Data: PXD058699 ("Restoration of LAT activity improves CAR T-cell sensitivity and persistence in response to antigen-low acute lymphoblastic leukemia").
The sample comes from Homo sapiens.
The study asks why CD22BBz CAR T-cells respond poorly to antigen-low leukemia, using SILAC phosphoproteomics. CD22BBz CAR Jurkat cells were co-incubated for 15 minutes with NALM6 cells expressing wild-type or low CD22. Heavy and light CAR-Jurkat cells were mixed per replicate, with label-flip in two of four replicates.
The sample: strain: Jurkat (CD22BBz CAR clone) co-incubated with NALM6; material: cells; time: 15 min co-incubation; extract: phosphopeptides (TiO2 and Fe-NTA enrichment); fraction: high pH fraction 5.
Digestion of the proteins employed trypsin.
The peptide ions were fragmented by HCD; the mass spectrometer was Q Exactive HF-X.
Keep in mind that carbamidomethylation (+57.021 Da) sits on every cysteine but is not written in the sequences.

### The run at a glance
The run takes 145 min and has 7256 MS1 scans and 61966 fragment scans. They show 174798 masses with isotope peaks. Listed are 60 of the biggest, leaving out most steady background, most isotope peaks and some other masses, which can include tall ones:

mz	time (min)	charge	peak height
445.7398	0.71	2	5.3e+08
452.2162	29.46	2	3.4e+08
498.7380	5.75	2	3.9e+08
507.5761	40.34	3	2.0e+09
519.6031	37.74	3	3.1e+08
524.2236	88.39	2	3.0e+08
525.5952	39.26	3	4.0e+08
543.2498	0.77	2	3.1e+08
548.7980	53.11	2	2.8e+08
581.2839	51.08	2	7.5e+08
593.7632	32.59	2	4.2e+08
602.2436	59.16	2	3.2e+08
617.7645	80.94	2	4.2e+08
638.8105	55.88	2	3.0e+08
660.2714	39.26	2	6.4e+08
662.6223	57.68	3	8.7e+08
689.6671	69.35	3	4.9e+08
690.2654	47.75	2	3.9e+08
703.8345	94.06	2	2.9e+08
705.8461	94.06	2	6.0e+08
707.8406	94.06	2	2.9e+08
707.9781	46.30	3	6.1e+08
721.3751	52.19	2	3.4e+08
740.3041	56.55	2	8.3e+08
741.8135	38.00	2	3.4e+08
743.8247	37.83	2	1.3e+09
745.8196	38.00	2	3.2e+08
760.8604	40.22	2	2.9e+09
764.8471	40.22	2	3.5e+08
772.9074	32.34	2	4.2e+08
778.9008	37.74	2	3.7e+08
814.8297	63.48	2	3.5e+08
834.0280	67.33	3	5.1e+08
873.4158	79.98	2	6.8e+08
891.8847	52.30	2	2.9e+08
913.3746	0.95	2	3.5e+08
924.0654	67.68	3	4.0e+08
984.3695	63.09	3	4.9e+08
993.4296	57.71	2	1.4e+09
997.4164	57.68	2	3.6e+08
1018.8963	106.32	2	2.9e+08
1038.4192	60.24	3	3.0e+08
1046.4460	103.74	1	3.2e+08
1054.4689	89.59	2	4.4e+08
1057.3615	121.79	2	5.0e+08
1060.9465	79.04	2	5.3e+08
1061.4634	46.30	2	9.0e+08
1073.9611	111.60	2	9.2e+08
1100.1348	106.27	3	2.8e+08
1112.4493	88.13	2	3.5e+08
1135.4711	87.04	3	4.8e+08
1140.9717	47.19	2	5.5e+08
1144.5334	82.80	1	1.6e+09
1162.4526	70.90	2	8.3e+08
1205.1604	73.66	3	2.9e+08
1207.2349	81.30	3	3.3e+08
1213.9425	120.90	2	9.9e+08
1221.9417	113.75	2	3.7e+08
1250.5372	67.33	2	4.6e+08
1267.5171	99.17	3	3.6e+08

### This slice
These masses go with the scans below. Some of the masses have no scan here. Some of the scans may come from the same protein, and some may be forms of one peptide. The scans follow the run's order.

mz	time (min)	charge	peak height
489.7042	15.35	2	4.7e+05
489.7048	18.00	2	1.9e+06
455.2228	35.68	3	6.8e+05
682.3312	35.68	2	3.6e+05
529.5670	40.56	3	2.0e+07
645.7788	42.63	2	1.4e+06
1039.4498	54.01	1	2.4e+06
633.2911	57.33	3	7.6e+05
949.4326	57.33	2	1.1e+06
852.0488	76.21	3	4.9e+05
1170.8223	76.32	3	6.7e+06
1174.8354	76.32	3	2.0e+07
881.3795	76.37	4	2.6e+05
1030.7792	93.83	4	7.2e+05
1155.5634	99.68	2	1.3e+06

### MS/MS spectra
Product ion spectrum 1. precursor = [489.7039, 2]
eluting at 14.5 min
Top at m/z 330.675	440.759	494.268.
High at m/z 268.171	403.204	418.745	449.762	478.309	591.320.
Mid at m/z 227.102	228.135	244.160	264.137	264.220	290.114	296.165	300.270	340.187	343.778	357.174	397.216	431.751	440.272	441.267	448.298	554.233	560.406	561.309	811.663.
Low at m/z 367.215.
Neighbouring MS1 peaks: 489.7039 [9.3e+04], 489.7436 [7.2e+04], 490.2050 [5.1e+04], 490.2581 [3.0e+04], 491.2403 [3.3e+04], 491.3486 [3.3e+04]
Interpreted peaks: 268.171 y2 +SR(+6.02) | 397.216 y3 +E | 494.268 y4 +P | 591.320 y5 +P | 296.165 y5^2 | 330.675 y6-98^2 | 290.114 b3-98
Likeliest peptide: GYS(+79.97)PPESR(+6.02)
Match confidence: probable, 95%
Source protein: Isoform 3 of E3 ubiquitin-protein ligase TRIP12 (TRIP12, Q14669-3)

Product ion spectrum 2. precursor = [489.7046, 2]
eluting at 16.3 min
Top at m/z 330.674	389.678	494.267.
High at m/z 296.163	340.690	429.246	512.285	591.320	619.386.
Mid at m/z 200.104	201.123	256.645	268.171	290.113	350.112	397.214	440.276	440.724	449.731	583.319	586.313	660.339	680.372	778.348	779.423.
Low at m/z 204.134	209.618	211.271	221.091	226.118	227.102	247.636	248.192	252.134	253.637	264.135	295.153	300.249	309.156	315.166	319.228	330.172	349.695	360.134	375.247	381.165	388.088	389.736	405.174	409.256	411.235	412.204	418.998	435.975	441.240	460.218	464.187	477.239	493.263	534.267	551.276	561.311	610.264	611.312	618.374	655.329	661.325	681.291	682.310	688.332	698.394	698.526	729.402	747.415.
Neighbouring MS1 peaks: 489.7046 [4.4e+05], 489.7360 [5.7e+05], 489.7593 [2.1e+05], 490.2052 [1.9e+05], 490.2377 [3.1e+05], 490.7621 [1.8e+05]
Same precursor as scan 1, but 2 min later. Shared peaks include scan 1's y2, y3, y4, y5 and y5^2.
Interpreted peaks: 268.171 y2 +SR(+6.02) | 397.214 y3 +E | 494.267 y4 +P | 247.636 y4^2 | 591.320 y5 +P | 296.163 y5^2 | 221.091 b2 +GY | 388.088 b3 +S(+79.97) | 477.239 y4-17 | 660.339 y6-98 | 330.674 y6-98^2 | 412.204 y7-98^2 | 290.113 b3-98
Likeliest peptide: GYS(+79.97)PPESR(+6.02)
Match confidence: secure, 99%
Source protein: Isoform 3 of E3 ubiquitin-protein ligase TRIP12 (TRIP12, Q14669-3)

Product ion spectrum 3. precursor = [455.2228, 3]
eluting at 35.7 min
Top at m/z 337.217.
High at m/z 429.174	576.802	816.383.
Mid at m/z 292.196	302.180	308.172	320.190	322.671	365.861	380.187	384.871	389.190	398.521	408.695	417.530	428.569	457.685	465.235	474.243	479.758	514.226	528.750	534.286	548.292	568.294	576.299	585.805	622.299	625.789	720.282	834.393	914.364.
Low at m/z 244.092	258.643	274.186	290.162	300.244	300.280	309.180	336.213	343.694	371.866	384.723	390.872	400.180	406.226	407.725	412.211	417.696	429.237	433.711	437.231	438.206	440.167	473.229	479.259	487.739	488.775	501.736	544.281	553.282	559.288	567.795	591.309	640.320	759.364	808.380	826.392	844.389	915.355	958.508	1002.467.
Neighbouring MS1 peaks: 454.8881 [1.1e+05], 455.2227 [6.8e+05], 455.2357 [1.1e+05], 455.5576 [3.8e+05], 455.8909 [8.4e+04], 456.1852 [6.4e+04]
Interpreted peaks: 337.217 y2 +WK(+4.03) | 528.750 y7^2 | 398.521 y8^3 +H | 625.789 y9^2 +G | 417.530 y9^3 | 308.172 b3 +LGH | 514.226 b8^2 | 320.190 y2-17 | 406.226 y6-98^2 | 958.508 y7-98 | 479.758 y7-98^2 | 548.292 y8-98^2 | 576.802 y9-98^2 | 290.162 b3-18 | 437.231 b4-18 | 343.694 b6-98^2 | 407.725 b7-98^2 | 465.235 b8-98^2
Likeliest peptide: LGHFR(+6.02)S(+79.97)QDWK(+4.03)
Match confidence: secure, 99%
Source protein: SURP and G-patch domain-containing protein 2 (SUGP2, Q8IX01)

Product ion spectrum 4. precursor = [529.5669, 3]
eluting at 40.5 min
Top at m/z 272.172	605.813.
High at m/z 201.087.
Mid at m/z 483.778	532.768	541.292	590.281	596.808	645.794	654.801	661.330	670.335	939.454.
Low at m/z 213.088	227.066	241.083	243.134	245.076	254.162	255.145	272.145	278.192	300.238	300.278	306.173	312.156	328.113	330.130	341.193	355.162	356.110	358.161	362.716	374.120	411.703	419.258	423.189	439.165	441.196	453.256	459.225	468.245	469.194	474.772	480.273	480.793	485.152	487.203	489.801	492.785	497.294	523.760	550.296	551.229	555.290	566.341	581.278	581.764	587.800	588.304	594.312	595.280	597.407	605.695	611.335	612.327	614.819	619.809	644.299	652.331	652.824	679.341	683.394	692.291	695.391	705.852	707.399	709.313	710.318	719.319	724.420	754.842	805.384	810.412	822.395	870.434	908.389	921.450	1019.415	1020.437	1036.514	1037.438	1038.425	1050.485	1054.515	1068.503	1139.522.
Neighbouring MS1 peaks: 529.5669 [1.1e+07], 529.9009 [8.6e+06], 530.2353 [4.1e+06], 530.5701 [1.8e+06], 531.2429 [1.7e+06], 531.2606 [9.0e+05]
Interpreted peaks: 272.172 y2 +PR | 709.313 y5 +QQT(+79.97) | 355.162 y5^2 | 822.395 y6 +L | 411.703 y6^2 | 468.245 y7^2 +I | 255.145 y2-17 | 611.335 y5-98 | 692.291 y5-17 | 306.173 y5-98^2 | 724.420 y6-98 | 805.384 y6-17 | 362.716 y6-98^2 | 419.258 y7-98^2
Likeliest peptide: LKY(+79.97)S(+79.97)ILQQT(+79.97)PR
Match confidence: favoured, 70%
Source protein: Desmocollin-3 (DSC3, Q14574), a common contaminant, if the peptide is right

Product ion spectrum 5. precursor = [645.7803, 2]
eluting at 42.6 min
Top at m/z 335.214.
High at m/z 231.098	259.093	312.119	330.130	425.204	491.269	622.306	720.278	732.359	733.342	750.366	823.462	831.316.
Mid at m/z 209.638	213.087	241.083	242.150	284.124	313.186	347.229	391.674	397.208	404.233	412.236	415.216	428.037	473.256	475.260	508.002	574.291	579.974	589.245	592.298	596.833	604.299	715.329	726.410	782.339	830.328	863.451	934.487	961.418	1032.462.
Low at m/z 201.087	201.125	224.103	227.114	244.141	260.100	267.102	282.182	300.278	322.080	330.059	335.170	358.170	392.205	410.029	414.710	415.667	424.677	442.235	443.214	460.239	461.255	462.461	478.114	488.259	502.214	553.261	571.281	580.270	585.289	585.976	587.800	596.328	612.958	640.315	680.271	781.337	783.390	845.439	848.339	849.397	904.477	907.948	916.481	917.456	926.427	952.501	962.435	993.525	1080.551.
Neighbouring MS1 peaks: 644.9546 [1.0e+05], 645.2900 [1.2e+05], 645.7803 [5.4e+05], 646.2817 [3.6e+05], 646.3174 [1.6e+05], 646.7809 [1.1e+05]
Interpreted peaks: 335.214 y3 +PGR(+6.02) | 502.214 y4 +S(+79.97) | 589.245 y5 +S | 720.278 y6 +M | 848.339 y7 +Q | 424.677 y7^2 | 961.418 y8 +L | 1032.462 y9 +A | 259.093 b2 +EE | 330.130 b3 +A | 443.214 b4 +L | 571.281 b5 +Q | 404.233 y4-98 | 491.269 y5-98 | 622.306 y6-98 | 750.366 y7-98 | 830.328 y7-18 | 831.316 y7-17 | 415.667 y7-18^2 | 863.451 y8-98 | 934.487 y9-98 | 241.083 b2-18 | 312.119 b3-18 | 425.204 b4-18 | 553.261 b5-18 | 231.098 a2 | 415.216 a4 | 201.087 internal EA | 242.150 internal LQ | 313.186 internal ALQ | 322.080 internal S(+79.97)PG
Likeliest peptide: EEALQMSS(+79.97)PGR(+6.02)
Match confidence: secure, 99%
Source protein: Putative Polycomb group protein ASXL2 (ASXL2, Q76L83)

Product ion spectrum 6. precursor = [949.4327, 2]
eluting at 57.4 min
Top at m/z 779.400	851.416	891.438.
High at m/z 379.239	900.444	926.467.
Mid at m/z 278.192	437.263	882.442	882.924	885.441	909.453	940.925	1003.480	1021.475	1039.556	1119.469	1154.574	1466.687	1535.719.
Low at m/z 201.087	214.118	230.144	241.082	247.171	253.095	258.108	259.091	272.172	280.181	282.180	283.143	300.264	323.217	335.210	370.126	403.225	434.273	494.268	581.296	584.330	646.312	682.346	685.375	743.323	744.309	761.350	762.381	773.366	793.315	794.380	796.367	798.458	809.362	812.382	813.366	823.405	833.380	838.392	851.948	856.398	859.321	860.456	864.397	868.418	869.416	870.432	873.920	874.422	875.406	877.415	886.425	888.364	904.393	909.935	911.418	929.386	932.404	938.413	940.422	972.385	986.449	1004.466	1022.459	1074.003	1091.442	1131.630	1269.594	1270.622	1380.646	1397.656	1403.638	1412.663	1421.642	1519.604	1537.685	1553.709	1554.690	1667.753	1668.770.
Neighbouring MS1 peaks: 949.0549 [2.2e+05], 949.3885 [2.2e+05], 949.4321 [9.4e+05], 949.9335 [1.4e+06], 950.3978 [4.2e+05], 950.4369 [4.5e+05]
Interpreted peaks: 278.192 y2 +PR(+6.02) | 379.239 y3 +T | 494.268 y4 +D | 581.296 y5 +S | 682.346 y6 +T | 779.400 y7 +P | 926.467 y8 +F | 1039.556 y9 +L | 1154.574 y10 +D | 1269.594 y11 +D | 1397.656 y12 +Q | 247.171 b2 +K(+4.03)N | 859.321 b7 | 972.385 b8 +L | 1119.469 b9 +F | 1519.604 b13 | 762.381 y7-17 | 909.453 y8-17 | 1380.646 y12-17 | 1466.687 y13-98 | 1553.709 y14-98 | 1667.753 y15-98 | 230.144 b2-17 | 403.225 b4-98 | 646.312 b6-98 | 761.350 b7-98 | 874.422 b8-98 | 1021.475 b9-98 | 1421.642 b13-98 | 900.444 parent-98^2 | 940.422 parent-18^2 | 940.925 parent-17^2 | 1668.770 y15-98 iso1
Likeliest peptide: K(+4.03)NSS(+79.97)QDDLFPTSDTPR(+6.02)
Match confidence: probable, 90%
Competing matches: K(+4.03)NS(+79.97)SQDDLFPTSDTPR(+6.02) - outside chance, 5%
The site of the modification is ambiguous.
Source protein: RNA polymerase II-associated protein 3 (RPAP3, Q9H6T3)

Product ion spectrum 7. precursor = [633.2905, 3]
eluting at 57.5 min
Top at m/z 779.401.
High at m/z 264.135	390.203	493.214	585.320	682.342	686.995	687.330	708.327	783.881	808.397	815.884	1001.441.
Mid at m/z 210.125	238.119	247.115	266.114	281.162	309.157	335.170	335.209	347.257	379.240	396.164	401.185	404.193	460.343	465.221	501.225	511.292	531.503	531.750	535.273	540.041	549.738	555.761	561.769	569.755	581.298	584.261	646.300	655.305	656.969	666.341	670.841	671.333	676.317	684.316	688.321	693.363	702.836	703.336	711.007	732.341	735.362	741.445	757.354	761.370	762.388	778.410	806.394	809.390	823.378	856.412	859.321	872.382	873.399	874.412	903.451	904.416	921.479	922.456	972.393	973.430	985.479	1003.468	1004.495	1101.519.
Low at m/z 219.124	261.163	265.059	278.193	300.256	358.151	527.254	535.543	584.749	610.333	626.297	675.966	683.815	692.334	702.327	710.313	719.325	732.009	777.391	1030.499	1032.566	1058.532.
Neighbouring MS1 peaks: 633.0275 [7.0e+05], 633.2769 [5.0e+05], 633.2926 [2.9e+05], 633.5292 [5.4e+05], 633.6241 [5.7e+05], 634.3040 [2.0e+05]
Same neutral mass as scan 6, at another charge and at about the same time. A modification may sit on another residue here, which would move the fragments between the two sites. Shared peaks include that scan's b7, b8, y2, y3, y5, y6 and y7.
Interpreted peaks: 278.193 y2 +PR(+6.02) | 379.240 y3 +T | 581.298 y5 +SD | 682.342 y6 +T | 779.401 y7 +P | 390.203 y7^2 | 859.321 b7 | 972.393 b8 +L | 261.163 y2-17 | 626.297 y11-18^2 | 396.164 b3-18 | 646.300 b6-98 | 874.412 b8-98
Likeliest peptide: K(+4.03)NS(+79.97)SQDDLFPTSDTPR(+6.02)
Match confidence: uncertain, 50%
Competing matches: K(+4.03)NSS(+79.97)QDDLFPTSDTPR(+6.02) - uncertain, 45%
The site of the modification is ambiguous.
Source protein: RNA polymerase II-associated protein 3 (RPAP3, Q9H6T3)

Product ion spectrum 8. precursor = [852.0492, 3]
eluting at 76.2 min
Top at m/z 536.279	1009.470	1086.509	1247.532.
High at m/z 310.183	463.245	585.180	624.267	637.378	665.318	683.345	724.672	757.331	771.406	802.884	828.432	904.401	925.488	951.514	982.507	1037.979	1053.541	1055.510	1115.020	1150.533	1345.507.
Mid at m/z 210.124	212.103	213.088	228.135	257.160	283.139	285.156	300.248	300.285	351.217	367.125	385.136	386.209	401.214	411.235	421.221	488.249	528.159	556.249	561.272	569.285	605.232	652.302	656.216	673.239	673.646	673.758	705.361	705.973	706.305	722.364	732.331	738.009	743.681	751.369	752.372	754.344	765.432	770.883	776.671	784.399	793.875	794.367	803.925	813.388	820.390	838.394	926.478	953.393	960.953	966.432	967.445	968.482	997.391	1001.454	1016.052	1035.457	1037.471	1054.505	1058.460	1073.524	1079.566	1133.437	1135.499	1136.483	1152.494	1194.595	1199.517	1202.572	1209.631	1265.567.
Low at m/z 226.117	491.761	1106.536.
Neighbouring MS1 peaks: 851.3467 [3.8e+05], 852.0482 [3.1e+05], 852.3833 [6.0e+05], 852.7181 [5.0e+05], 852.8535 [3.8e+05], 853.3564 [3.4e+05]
Interpreted peaks: 310.183 y2 +ER(+6.02) | 665.318 y5 +EPE | 966.432 y7 +DW | 1133.437 y8 +S(+79.97) | 1345.507 y10 +PD | 953.393 y15^2 | 1135.499 y19^2 | 1199.517 y21^2 +AG | 228.135 b3 +GVA | 285.156 b4 +G | 536.279 b7 +PGP | 1209.631 b13 | 1058.460 b20^2 | 1035.457 y8-98 | 1247.532 y10-98 | 624.267 y10-98^2 | 904.401 y15-98^2 | 1037.979 y18-98^2 | 1086.509 y19-98^2 | 1115.020 y20-98^2 | 1150.533 y21-98^2 | 210.124 b3-18 | 421.221 b6-18 | 960.953 b19-98^2 | 1009.470 b20-98^2 | 257.160 a4 | 212.103 internal GPG | 226.117 internal AGP | 283.139 internal AGPG
Likeliest peptide: GVAGPGPIGR(+6.02)EPDPDS(+79.97)DWEPEER(+6.02)
Match confidence: secure, 99%
Source protein: Neugrin (NGRN, Q9NPE2)

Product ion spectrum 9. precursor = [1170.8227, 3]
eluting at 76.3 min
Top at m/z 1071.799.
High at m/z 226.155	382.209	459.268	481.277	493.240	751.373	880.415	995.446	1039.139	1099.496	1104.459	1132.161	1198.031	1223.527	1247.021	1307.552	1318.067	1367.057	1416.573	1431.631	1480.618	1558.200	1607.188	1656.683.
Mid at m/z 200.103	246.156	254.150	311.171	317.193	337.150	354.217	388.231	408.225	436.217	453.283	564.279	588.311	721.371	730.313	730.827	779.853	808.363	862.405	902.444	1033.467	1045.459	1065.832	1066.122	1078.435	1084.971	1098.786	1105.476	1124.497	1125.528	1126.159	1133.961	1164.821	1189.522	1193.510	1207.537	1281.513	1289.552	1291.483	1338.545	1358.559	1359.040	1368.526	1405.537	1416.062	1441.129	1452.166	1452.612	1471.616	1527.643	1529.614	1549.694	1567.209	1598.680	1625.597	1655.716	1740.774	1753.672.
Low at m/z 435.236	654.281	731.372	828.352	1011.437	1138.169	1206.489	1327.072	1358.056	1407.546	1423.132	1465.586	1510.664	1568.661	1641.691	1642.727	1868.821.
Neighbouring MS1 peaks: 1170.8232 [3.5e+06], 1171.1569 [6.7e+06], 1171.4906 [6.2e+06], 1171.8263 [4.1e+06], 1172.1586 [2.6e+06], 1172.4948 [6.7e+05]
Interpreted peaks: 246.156 y2 +AR | 317.193 y3 +A | 388.231 y4 +A | 459.268 y5 +A | 588.311 y6 +E | 751.373 y7 +Y | 880.415 y8 +E | 995.446 y9 +D | 1124.497 y10 +E | 1291.483 y11 +S(+79.97) | 1405.537 y12 +N | 1625.597 y14 +GY | 1753.672 y16 +GA | 1133.961 y20^2 | 1247.021 y22^2 +PE | 1359.040 y24^2 +GS(+79.97) | 1416.062 y26^2 +GG | 1465.586 y27^2 +V | 1529.614 y29^2 +GA | 1104.459 y32^3 +PGV | 200.103 b2 +QA | 862.405 y8-18 | 1193.510 y11-98 | 1307.552 y12-98 | 654.281 y12-98^2 | 1527.643 y14-98 | 1598.680 y15-98 | 1655.716 y16-98 | 828.352 y16-98^2 | 1084.971 y20-98^2 | 1198.031 y22-98^2 | 1281.513 y23-98^2 | 1338.545 y25-98^2 | 1367.057 y26-98^2 | 1407.546 y26-17^2 | 1480.618 y29-98^2 | 1607.188 y32-98^2 | 1642.727 y33-98^2 | 337.150 b4-17 | 435.236 b5-18 | 436.217 b5-17 | 493.240 b6-17 | 564.279 b7-17 | 1641.691 b17-17 | 1740.774 b18-17 | 1868.821 b20-17 | 1138.169 parent-98^3 | 1164.821 parent-18^3 | 254.150 internal PGV | 311.171 internal PGVG | 382.209 internal PGVGA | 481.277 internal PGVGAV | 1416.573 y26^2 iso1
Likeliest peptide: QAPGVGAVGGGS(+79.97)PEREEVGAGYNS(+79.97)EDEYEAAAAR
Match confidence: secure, 99%
Source protein: OTU domain-containing protein 5 (OTUD5, Q96G74)

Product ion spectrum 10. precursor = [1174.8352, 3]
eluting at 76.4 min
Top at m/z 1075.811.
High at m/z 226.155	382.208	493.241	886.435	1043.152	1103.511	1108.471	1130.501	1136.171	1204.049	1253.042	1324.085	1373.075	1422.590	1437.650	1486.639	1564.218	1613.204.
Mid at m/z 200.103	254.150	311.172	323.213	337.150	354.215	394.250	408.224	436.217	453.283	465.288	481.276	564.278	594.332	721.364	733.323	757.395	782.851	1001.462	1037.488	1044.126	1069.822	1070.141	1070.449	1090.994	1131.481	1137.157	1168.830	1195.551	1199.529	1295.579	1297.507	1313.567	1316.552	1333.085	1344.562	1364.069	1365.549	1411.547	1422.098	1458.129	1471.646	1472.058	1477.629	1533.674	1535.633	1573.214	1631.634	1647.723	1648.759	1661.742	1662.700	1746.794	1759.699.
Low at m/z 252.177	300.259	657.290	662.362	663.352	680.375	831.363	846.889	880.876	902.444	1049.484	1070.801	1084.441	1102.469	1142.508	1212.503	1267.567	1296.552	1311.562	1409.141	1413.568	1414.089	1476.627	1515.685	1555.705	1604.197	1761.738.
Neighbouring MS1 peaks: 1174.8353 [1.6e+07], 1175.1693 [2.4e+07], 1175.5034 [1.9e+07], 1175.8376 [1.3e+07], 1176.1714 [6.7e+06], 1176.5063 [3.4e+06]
Relative to scan 9, this peptide measures about 12.04 Da heavier. Shared peaks include that scan's b2. Moved by the same mass, divided by the ion's charge: scan 9's y22^2 to 1253.042, y29^2 to 1535.633, y32^3 to 1108.471.
Interpreted peaks: 252.177 y2 +AR(+6.02) | 323.213 y3 +A | 394.250 y4 +A | 465.288 y5 +A | 594.332 y6 +E | 757.395 y7 +Y | 886.435 y8 +E | 1001.462 y9 +D | 1130.501 y10 +E | 1297.507 y11 +S(+79.97) | 1411.547 y12 +N | 1631.634 y14 +GY | 1759.699 y16 +GA | 1253.042 y22^2 | 1535.633 y29^2 | 1108.471 y32^3 +PGV | 200.103 b2 +QA | 680.375 b8 | 1199.529 y11-98 | 1313.567 y12-98 | 657.290 y12-98^2 | 1476.627 y13-98 | 831.363 y16-98^2 | 1090.994 y20-98^2 | 1131.481 y20-17^2 | 1204.049 y22-98^2 | 1344.562 y25-98^2 | 1373.075 y26-98^2 | 1413.568 y26-17^2 | 1458.129 y28-98^2 | 1486.639 y29-98^2 | 1613.204 y32-98^2 | 337.150 b4-17 | 436.217 b5-17 | 493.241 b6-17 | 564.278 b7-17 | 662.362 b8-18 | 663.352 b8-17 | 1647.723 b17-17 | 1746.794 b18-17 | 1168.830 parent-18^3 | 254.150 internal PGV | 311.172 internal PGVG | 382.208 internal PGVGA | 481.276 internal PGVGAV | 1477.629 y13-98 iso1
Likeliest peptide: QAPGVGAVGGGS(+79.97)PER(+6.02)EEVGAGYNS(+79.97)EDEYEAAAAR(+6.02)
Match confidence: secure, 99%
Source protein: OTU domain-containing protein 5 (OTUD5, Q96G74)

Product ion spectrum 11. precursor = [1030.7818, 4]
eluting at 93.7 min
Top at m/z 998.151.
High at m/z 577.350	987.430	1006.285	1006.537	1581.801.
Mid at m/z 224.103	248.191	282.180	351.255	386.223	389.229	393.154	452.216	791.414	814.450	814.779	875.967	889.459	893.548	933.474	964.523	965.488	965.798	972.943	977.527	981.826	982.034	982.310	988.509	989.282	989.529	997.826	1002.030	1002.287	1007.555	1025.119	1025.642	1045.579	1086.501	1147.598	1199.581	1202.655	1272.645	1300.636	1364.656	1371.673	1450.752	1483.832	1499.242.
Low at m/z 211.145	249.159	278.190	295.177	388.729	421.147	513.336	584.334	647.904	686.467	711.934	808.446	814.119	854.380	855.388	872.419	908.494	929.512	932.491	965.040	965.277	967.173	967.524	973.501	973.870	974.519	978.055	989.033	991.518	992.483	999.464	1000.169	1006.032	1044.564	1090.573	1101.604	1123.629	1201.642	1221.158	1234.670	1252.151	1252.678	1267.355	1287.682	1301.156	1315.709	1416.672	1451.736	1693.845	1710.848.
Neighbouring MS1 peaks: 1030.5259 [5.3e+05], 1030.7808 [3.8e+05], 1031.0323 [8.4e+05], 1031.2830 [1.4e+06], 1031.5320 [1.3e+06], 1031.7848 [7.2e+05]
Interpreted peaks: 351.255 y3 +SLK(+4.03) | 577.350 y5 +PE | 872.419 y7 +QS(+79.97) | 987.430 y8 +D | 1086.501 y9 +V | 1199.581 y10 +L | 1300.636 y11 +T | 1371.673 y12 +A | 1581.801 y14 +PL | 791.414 y14^2 | 1710.848 y15 +E | 1364.656 y25^2 | 1499.242 y28^2 +PTA | 989.033 y37^4 | 421.147 b4 | 991.518 b9 | 1123.629 b10 +K(+4.03) | 974.519 b28^3 | 854.380 y7-18 | 855.388 y7-17 | 889.459 y8-98 | 988.509 y9-98 | 1101.604 y10-98 | 1483.832 y14-98 | 1693.845 y15-17 | 224.103 b3-98 | 452.216 b5-98 | 584.334 b6-98 | 893.548 b9-98 | 973.501 b9-18 | 1025.642 b10-98 | 513.336 b10-98^2 | 647.904 b13-98^2 | 711.934 b15-98^2 | 1090.573 b22-98^2 | 1221.158 b24-98^2 | 393.154 a4 | 1006.285 parent-98^4 | 282.180 internal PLA | 989.282 y37^4 iso1 | 989.529 y37^4 iso2 | 1006.537 parent-98^4 iso1
Likeliest peptide: S(+79.97)PGVEK(+4.03)PIVK(+4.03)PTAGAGPQETNMK(+4.03)EPLATLVDQS(+79.97)PESLK(+4.03)
Match confidence: secure, 99%
Source protein: Putative Polycomb group protein ASXL2 (ASXL2, Q76L83)

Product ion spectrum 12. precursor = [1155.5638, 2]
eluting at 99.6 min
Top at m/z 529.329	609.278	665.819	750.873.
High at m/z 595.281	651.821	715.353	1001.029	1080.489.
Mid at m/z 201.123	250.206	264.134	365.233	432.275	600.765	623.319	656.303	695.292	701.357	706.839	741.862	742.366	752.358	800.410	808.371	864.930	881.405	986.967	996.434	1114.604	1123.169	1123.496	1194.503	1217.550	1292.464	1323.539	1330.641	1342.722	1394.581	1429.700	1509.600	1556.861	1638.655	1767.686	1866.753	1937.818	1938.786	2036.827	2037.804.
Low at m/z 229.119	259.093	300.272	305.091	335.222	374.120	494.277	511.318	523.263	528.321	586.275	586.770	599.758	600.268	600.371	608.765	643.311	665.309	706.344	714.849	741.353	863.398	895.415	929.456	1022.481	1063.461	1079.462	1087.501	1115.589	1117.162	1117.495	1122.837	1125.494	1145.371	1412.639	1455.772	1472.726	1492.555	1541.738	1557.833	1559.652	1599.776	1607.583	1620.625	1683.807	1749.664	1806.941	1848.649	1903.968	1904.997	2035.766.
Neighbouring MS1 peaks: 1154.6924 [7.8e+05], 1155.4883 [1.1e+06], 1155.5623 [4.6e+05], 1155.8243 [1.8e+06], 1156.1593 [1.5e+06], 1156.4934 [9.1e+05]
Interpreted peaks: 335.222 y3 +PSK(+4.03) | 432.275 y4 +P | 529.329 y5 +P | 600.371 y6 +A | 1114.604 y11 | 1342.722 y13 +DL | 1556.861 y15 +TL | 1806.941 y17 +SY | 1001.029 y19^2 +PP | 511.318 y5-18 | 656.303 b7-98 | 1683.807 b17-98
Likeliest peptide: AAS(+79.97)PPSYTLDLGESQLAPPPSK(+4.03)
Match confidence: secure, 99%
Source protein: Striatin-interacting protein 2 (STRIP2, Q9ULQ0)

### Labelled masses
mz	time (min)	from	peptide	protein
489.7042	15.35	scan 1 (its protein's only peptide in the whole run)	GYS(+79.97)PPESR(+6.02)	TRIP12 (rests on one peptide)
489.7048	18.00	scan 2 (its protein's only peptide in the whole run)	GYS(+79.97)PPESR(+6.02)	TRIP12 (rests on one peptide)
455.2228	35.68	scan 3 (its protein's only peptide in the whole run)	LGHFR(+6.02)S(+79.97)QDWK(+4.03)	SUGP2 (rests on one peptide)
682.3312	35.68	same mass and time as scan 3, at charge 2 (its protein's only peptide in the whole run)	LGHFR(+6.02)S(+79.97)QDWK(+4.03)	SUGP2 (rests on one peptide)
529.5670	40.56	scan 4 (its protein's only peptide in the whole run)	LKY(+79.97)S(+79.97)ILQQT(+79.97)PR (uncertain)	DSC3, a contaminant, if the peptide is right (rests on one peptide)
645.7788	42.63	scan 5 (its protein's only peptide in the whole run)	EEALQMSS(+79.97)PGR(+6.02)	ASXL2 (rests on one peptide)
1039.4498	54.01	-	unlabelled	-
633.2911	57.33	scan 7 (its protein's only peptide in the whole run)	K(+4.03)NS(+79.97)SQDDLFPTSDTPR(+6.02) (site uncertain)	RPAP3 (rests on one peptide)
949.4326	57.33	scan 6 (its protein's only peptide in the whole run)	K(+4.03)NSS(+79.97)QDDLFPTSDTPR(+6.02) (site uncertain)	RPAP3 (rests on one peptide)
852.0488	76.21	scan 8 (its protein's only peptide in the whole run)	GVAGPGPIGR(+6.02)EPDPDS(+79.97)DWEPEER(+6.02)	NGRN (rests on one peptide)
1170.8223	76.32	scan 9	QAPGVGAVGGGS(+79.97)PEREEVGAGYNS(+79.97)EDEYEAAAAR	OTUD5
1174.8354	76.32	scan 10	QAPGVGAVGGGS(+79.97)PER(+6.02)EEVGAGYNS(+79.97)EDEYEAAAAR(+6.02)	OTUD5
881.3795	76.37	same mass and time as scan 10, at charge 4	QAPGVGAVGGGS(+79.97)PER(+6.02)EEVGAGYNS(+79.97)EDEYEAAAAR(+6.02)	OTUD5
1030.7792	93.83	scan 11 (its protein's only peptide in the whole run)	S(+79.97)PGVEK(+4.03)PIVK(+4.03)PTAGAGPQETNMK(+4.03)EPLATLVDQS(+79.97)PESLK(+4.03)	ASXL2 (rests on one peptide)
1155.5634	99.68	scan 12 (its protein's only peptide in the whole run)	AAS(+79.97)PPSYTLDLGESQLAPPPSK(+4.03)	STRIP2 (rests on one peptide)

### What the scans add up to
- Scans 5 and 11: 2 peptides of Putative Polycomb group protein ASXL2 (ASXL2, Q76L83). These scans cover residues 433-443 and 530-567 of its 1435 residues.